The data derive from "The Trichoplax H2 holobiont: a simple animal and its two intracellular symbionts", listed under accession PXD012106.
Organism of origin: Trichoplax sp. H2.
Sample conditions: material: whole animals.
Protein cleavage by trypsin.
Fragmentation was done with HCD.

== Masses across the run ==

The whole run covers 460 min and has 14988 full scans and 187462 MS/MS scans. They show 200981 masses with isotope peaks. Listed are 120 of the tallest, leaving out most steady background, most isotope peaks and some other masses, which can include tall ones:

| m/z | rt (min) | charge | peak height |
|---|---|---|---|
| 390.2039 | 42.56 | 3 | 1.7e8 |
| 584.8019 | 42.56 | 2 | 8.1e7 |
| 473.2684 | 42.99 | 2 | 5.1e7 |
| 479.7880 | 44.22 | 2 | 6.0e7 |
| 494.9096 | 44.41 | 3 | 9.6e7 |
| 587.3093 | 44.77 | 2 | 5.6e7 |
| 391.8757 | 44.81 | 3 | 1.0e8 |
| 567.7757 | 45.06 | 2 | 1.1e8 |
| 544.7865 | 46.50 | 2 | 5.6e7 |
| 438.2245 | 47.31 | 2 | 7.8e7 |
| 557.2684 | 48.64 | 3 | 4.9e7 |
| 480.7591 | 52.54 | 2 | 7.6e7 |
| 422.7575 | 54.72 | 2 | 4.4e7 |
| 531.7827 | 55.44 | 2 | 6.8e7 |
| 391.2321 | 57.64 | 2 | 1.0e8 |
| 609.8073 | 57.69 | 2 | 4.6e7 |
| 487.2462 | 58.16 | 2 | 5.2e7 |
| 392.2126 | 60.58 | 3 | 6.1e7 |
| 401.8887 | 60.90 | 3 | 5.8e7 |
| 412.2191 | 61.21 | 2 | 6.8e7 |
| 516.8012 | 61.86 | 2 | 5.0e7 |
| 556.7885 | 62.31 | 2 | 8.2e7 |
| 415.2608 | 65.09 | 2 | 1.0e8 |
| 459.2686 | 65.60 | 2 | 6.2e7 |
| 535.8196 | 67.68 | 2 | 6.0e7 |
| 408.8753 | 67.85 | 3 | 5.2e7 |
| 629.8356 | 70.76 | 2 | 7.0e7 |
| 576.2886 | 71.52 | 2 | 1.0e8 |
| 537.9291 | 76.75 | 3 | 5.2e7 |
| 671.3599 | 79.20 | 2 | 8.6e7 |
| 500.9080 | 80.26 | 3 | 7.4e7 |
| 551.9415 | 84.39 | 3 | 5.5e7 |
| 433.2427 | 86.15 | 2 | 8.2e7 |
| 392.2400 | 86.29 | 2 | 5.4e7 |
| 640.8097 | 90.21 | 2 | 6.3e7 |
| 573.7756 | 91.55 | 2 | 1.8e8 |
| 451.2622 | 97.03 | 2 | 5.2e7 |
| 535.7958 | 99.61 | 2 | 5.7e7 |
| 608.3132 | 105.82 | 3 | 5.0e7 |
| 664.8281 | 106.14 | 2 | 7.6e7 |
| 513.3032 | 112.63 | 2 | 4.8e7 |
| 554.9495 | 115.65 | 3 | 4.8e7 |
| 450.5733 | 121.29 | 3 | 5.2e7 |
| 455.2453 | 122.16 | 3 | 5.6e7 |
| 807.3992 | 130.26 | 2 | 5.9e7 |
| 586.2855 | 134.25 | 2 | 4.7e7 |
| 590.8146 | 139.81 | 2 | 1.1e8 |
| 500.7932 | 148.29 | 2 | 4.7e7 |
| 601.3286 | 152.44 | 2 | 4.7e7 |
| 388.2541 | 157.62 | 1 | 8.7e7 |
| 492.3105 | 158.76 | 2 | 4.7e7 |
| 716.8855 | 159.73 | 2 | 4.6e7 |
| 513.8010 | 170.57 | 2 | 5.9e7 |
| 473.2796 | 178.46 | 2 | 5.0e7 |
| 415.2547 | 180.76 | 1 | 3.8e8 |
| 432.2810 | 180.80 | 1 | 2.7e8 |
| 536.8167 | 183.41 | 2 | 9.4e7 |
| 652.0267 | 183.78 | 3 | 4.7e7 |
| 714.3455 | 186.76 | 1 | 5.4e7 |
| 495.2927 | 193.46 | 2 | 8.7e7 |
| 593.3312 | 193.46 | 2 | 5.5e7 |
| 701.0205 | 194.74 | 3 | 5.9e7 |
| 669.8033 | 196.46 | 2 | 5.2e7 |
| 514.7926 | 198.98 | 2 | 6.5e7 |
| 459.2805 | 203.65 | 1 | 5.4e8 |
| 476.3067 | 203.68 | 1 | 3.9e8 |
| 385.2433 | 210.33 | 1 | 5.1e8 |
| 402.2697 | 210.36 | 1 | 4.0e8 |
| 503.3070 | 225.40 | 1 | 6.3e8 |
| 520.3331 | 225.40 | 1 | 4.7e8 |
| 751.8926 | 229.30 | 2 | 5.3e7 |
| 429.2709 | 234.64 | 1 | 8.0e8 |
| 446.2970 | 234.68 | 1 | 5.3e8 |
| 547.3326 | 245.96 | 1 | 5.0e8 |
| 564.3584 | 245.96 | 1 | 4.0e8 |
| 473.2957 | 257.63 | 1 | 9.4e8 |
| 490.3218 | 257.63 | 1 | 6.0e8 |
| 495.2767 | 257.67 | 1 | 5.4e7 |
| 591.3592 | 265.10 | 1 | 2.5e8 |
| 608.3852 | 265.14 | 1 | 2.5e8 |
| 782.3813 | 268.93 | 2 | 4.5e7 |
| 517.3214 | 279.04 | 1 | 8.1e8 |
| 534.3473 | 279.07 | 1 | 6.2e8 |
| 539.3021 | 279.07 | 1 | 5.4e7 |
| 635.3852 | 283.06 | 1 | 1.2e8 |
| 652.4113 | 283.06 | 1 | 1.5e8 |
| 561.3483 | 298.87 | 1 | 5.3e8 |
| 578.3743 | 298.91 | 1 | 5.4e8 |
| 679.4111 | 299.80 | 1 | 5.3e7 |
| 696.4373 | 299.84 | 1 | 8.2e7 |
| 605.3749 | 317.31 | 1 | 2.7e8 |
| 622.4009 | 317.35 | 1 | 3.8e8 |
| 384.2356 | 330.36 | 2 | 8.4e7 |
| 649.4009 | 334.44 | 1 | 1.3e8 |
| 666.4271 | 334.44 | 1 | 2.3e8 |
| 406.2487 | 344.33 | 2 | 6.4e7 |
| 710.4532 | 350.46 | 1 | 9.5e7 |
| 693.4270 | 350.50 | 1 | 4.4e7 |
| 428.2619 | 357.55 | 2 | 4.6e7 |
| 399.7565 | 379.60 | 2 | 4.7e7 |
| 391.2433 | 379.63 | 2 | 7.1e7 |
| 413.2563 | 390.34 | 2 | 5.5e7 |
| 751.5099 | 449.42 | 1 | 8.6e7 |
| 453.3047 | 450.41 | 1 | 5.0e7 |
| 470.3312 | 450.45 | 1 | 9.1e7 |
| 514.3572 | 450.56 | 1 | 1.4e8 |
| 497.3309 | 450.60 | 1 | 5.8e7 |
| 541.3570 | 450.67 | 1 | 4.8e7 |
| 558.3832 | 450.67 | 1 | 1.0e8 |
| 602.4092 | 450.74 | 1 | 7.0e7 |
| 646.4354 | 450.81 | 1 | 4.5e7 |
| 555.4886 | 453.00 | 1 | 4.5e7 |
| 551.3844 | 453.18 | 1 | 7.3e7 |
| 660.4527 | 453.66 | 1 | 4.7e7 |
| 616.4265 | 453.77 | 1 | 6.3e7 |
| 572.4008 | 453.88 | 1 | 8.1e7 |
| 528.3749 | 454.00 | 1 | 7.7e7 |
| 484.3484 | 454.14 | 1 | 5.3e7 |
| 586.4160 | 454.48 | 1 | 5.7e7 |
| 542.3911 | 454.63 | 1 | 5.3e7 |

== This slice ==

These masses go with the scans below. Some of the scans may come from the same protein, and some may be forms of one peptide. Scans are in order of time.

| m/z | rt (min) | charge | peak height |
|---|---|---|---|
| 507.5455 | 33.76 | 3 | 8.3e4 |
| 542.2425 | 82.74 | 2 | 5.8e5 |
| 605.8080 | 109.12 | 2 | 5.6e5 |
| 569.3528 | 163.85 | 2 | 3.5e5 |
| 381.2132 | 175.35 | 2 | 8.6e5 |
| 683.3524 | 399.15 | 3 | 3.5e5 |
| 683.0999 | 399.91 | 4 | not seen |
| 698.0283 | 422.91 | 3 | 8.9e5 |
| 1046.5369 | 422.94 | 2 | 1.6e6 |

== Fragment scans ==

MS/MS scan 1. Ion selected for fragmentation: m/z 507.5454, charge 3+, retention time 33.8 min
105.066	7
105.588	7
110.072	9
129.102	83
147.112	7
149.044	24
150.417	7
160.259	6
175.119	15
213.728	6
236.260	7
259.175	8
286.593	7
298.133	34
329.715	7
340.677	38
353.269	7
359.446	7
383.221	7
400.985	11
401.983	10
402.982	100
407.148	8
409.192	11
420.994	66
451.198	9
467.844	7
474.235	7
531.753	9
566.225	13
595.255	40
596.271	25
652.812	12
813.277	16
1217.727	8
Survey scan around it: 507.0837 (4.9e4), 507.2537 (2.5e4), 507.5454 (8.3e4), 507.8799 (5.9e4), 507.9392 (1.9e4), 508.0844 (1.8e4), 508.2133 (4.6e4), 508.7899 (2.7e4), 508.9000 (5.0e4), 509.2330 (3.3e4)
Marked peaks: 147.112 y1 +K, 451.198 y4 +SC[Carbamidomethyl]G, 566.225 y5 +D, 813.277 y7 +SC[Carbamidomethyl], 407.148 y7++, 409.192 b3 +DRH, 595.255 b5 +EG, 298.133 b5++, 129.102 y1-H2O, 110.072 imm. H
Assignment: DRHEGISC[Carbamidomethyl]DSC[Carbamidomethyl]GK
Confidence: high, 99%

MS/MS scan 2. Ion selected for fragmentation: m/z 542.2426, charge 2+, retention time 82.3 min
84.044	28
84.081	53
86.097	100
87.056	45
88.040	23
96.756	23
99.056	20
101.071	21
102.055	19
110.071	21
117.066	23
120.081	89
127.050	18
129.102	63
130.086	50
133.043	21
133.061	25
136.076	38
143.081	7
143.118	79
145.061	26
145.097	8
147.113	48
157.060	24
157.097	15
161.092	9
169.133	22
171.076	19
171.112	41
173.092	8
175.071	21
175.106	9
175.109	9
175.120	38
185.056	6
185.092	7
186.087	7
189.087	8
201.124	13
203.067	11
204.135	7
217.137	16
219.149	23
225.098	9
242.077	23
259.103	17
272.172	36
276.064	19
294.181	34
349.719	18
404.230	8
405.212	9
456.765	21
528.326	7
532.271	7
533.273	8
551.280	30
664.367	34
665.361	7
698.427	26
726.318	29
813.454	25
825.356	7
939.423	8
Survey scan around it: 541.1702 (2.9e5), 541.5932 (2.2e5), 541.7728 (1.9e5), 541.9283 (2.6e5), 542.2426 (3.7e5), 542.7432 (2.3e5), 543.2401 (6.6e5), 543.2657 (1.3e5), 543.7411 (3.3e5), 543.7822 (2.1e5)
Marked peaks: 147.113 y1 +K, 294.181 y2 +F, 551.280 y4 +EQ, 664.367 y5 +I, 939.423 y7 +DC[Carbamidomethyl], 145.061 b2 +GS, 129.102 y1-H2O, 130.086 y1-NH3, 404.230 y3-H2O, 405.212 y3-NH3, 533.273 y4-H2O, 127.050 b2-H2O, 242.077 b3-H2O, 117.066 a2, 84.044 imm. E-H2O, 84.081 imm. K-NH3, 86.097 imm. L/I, 88.040 imm. D, 101.071 imm. Q, 102.055 imm. E, 120.081 imm. F, 133.043 imm. C(cam)
Assignment: GSDC[Carbamidomethyl]IEQFK
Confidence: high, 99%

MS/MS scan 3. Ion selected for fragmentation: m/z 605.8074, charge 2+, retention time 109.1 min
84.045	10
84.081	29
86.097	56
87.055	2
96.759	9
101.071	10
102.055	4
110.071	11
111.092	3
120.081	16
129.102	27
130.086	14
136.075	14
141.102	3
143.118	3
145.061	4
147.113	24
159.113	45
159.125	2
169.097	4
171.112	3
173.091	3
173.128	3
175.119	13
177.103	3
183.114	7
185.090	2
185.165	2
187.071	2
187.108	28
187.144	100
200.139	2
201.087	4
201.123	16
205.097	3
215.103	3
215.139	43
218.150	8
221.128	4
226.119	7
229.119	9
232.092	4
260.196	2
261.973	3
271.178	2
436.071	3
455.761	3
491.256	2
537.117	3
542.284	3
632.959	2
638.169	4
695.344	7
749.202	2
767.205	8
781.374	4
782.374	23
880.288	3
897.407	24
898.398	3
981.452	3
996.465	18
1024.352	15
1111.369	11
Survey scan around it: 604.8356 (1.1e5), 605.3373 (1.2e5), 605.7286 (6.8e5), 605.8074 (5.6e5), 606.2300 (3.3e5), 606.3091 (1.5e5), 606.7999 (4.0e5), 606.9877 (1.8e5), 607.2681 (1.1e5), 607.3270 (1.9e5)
Marked peaks: 175.119 y1 +R, 695.344 y6, 782.374 y7 +S, 897.407 y8 +D, 996.465 y9 +V, 215.139 b2 +TI, 187.144 a2, 145.061 internal SG, 187.108 internal VD-CO, 215.103 internal VD, 86.097 imm. L/I, 87.055 imm. N, 120.081 imm. F
Assignment: TIVDSGTTNFR
Confidence: high, 99%

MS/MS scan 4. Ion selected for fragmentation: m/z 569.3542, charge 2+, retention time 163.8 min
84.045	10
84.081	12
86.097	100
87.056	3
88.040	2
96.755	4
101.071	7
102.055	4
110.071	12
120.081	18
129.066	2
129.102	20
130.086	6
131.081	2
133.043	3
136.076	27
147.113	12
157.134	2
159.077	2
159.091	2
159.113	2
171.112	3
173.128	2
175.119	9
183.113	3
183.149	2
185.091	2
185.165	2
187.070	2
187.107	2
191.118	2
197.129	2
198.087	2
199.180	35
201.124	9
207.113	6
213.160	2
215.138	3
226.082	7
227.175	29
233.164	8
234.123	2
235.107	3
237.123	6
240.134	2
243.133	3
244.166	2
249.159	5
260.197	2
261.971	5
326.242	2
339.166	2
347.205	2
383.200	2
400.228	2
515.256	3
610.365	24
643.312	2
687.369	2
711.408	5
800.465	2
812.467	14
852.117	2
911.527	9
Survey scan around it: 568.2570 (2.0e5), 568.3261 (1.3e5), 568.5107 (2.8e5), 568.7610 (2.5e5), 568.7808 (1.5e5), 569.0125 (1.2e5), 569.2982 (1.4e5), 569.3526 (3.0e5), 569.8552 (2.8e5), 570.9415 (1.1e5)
Marked peaks: 175.119 y1 +R, 400.228 y3 +PQ, 610.365 y5 +PL, 711.408 y6 +T, 812.467 y7 +T, 911.527 y8 +V, 227.175 b2 +IL, 326.242 b3 +V, 383.200 y3-NH3, 347.205 y6-H2O++, 199.180 a2, 173.128 internal VT-CO, 183.113 internal VT-H2O, 185.165 internal LV-CO, 201.124 internal VT, 213.160 internal LV, 84.045 imm. Q-NH3, 86.097 imm. L/I, 101.071 imm. Q
Assignment: ILVTTPLPQR
Confidence: high, 99%

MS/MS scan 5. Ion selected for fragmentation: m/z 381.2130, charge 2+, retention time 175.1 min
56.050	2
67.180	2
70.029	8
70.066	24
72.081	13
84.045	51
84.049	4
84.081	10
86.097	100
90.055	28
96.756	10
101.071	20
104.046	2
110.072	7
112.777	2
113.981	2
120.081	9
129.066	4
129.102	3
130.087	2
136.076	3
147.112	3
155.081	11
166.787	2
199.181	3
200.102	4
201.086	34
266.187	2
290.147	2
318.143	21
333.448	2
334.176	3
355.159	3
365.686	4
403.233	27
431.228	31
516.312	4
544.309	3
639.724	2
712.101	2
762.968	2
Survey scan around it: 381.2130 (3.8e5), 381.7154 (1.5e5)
Marked peaks: 90.055 y1 +A, 431.228 b4, 544.309 b5 +L, 200.102 y2-H2O, 201.086 y2-NH3, 403.233 a4, 155.081 internal PG, 318.143 internal PGY, 334.176 internal GYL, 70.066 imm. P, 84.045 imm. Q-NH3, 86.097 imm. L/I, 101.071 imm. Q, 136.076 imm. Y
Assignment: LPGYLQA
Confidence: medium, 80%

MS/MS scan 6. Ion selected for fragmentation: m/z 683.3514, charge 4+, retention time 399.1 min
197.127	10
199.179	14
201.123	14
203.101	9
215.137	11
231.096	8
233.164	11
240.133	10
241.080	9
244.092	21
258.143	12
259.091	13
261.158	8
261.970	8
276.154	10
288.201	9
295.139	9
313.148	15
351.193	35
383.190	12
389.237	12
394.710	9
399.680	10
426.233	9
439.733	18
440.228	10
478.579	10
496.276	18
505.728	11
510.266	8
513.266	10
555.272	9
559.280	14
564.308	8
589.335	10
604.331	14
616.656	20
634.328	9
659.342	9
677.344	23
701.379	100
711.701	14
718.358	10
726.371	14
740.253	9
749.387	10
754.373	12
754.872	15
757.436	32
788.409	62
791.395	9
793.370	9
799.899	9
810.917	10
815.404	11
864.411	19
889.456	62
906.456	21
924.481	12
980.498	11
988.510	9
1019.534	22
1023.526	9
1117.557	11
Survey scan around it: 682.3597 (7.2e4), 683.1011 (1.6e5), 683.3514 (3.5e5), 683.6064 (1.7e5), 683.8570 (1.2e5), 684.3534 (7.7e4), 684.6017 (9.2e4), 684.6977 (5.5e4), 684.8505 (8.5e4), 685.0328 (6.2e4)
Marked peaks: 276.154 y2 +EK, 389.237 y3 +I, 604.331 y5 +SQ, 701.379 y6 +P, 351.193 y6++, 788.409 y7 +S, 394.710 y7++, 889.456 y8 +T, 258.143 b2 +KE, 793.370 b6, 906.456 b7 +I, 1019.534 b8 +I, 510.266 b8++, 634.328 b10++ +FT, 799.899 b13++ +TTE, 864.411 b14++ +E, 240.133 b2-H2O, 726.371 b12-H2O++, 197.127 internal LT-H2O, 203.101 internal TT, 215.137 internal LT, 231.096 internal TE, 233.164 internal IF-CO, 241.080 internal EE-H2O, 259.091 internal EE, 261.158 internal IF, 295.139 internal PSQ-H2O, 313.148 internal PSQ, 426.233 internal PSQI, 555.272 internal PSQIE
Assignment: KEEKDYIIFTTTEELTSPSQIEK selected as M+1
Confidence: high, 99%

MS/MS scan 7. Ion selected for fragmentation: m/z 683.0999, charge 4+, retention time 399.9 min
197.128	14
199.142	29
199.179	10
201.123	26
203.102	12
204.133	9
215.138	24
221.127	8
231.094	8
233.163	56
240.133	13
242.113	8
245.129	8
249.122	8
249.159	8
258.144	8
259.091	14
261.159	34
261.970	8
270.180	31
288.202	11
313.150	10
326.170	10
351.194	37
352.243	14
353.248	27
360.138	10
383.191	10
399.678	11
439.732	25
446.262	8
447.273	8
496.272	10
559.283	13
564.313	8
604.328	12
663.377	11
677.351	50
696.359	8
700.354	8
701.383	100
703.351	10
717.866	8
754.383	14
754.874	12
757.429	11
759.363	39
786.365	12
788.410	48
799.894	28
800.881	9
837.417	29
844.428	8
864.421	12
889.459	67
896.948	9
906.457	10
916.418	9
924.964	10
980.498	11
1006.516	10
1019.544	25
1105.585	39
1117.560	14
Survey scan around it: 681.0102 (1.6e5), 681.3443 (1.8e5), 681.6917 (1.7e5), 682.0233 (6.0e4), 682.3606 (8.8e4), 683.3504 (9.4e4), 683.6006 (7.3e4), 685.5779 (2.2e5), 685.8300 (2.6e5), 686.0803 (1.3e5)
Marked peaks: 604.328 y5, 701.383 y6 +P, 351.194 y6++, 788.410 y7 +S, 889.459 y8 +T, 258.144 b2 +KE, 906.457 b7, 1019.544 b8 +I, 799.894 b13++, 864.421 b14++ +E, 240.133 b2-H2O, 313.150 internal PSQ, 360.138 internal TEE
Assignment: KEEKDYIIFTTTEELTSPSQIEK
Confidence: fairly high, 90%

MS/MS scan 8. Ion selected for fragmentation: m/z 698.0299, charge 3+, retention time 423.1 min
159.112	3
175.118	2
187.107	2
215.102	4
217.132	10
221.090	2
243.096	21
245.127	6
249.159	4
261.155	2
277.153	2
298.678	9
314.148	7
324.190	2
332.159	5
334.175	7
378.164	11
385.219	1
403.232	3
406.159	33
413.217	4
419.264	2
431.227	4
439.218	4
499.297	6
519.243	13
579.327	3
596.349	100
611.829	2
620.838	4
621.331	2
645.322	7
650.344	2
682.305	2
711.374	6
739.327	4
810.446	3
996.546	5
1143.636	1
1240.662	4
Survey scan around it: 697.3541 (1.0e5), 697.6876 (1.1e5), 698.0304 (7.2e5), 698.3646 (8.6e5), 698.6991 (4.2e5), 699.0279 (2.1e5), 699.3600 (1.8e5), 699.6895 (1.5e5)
Marked peaks: 175.118 y1 +R, 499.297 y4 +PNL, 596.349 y5 +P, 298.678 y5++, 711.374 y6 +D, 810.446 y7 +V, 996.546 y9 +SV, 1240.662 y11 +PF, 620.838 y11++, 243.096 b2 +[Acetyl]-AE, 406.159 b3 +Y, 519.243 b4 +L, 682.305 b5 +Y, 739.327 b6 +G, 385.219 y3-NH3, 579.327 y5-NH3, 611.829 y11-H2O++, 215.102 a2, 378.164 a3, 159.112 internal SV-CO, 187.107 internal SV, 217.132 internal PF-CO, 221.090 internal YG, 245.127 internal PF, 249.159 internal YL-CO, 277.153 internal YL, 314.148 internal PFS-H2O, 332.159 internal PFS, 334.175 internal LYG, 431.227 internal YGLP, 645.322 internal PFSVVD
Assignment: [Acetyl]-AEYLYGLPFSVVDPPNLR
Confidence: high, 99%

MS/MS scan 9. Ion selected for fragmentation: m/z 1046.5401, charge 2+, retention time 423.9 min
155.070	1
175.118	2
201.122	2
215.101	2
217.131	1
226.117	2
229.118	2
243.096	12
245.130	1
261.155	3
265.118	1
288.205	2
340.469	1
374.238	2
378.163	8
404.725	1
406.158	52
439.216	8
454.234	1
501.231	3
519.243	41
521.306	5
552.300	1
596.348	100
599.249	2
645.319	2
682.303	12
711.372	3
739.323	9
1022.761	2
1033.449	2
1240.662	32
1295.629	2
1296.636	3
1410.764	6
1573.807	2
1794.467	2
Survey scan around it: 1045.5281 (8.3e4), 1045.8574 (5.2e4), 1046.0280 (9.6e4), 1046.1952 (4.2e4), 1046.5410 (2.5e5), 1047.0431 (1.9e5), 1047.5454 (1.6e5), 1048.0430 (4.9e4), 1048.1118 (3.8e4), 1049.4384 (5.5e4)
Same neutral mass as scan 8, at another charge. Shared peaks include scan 8's b3, b4, b5, b6, y1, y5, y6 and y11.
Marked peaks: 175.118 y1 +R, 288.205 y2 +L, 596.348 y5 +PPN, 711.372 y6 +D, 1240.662 y11, 1410.764 y13 +GL, 243.096 b2 +[Acetyl]-AE, 406.158 b3 +Y, 519.243 b4 +L, 682.303 b5 +Y, 739.323 b6 +G, 501.231 b4-H2O, 215.101 a2, 378.163 a3, 645.319 internal PFSVVD
Assignment: [Acetyl]-AEYLYGLPFSVVDPPNLR
Confidence: high, 99%

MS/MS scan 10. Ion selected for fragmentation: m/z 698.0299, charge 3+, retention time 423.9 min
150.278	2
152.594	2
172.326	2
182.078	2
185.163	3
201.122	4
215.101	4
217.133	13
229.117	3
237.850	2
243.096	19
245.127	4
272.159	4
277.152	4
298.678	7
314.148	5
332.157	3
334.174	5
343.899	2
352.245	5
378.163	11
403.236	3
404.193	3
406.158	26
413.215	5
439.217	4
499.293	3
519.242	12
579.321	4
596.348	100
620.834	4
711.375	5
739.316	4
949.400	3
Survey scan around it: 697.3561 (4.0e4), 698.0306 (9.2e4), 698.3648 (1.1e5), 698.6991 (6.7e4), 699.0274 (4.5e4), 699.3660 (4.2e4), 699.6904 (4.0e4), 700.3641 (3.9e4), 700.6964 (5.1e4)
Same precursor as scan 8. The peaks in common include scan 8's b2, b3, b4, y4, y5, y5++, y6 and y11++.
Marked peaks: 499.293 y4, 596.348 y5 +P, 298.678 y5++, 711.375 y6 +D, 620.834 y11++, 243.096 b2 +[Acetyl]-AE, 406.158 b3 +Y, 519.242 b4 +L, 579.321 y5-NH3, 215.101 a2, 378.163 a3, 217.133 internal PF-CO, 245.127 internal PF, 277.152 internal YL, 314.148 internal PFS-H2O, 332.157 internal PFS, 334.174 internal LYG
Assignment: [Acetyl]-AEYLYGLPFSVVDPPNLR
Confidence: fairly high, 90%

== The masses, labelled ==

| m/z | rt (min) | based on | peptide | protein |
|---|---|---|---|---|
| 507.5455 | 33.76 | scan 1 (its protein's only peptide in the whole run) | DRHEGISC[Carbamidomethyl]DSC[Carbamidomethyl]GK | RING-type E3 ubiquitin transferase (B3S372) (rests on one peptide) |
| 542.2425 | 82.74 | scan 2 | GSDC[Carbamidomethyl]IEQFK | CHCH domain-containing protein (B3RIB9) |
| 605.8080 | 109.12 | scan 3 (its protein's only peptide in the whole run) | TIVDSGTTNFR | Peptidase A1 domain-containing protein (B3RU96) (rests on one peptide) |
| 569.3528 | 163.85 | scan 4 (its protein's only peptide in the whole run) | ILVTTPLPQR | Exocyst component Exo84 C-terminal domain-containing protein (B3RZE2) (rests on one peptide) |
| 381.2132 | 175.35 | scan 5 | LPGYLQA (uncertain) | Oligosaccharyltransferase complex subunit (B3S635), if the peptide is right |
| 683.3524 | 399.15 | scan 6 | KEEKDYIIFTTTEELTSPSQIEK selected as M+1 | CHCH domain-containing protein (B3RIB9) |
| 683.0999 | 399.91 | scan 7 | KEEKDYIIFTTTEELTSPSQIEK | CHCH domain-containing protein (B3RIB9) |
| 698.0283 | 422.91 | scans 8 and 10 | [Acetyl]-AEYLYGLPFSVVDPPNLR | Oligosaccharyltransferase complex subunit (B3S635) |
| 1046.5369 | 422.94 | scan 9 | [Acetyl]-AEYLYGLPFSVVDPPNLR | Oligosaccharyltransferase complex subunit (B3S635) |

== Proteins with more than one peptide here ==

- Scans 2, 6 and 7: 2 peptides of CHCH domain-containing protein (TRIADDRAFT_34521, B3RIB9, Trichoplax adhaerens). These scans cover residues 6-28 and 81-89 of its 114 residues.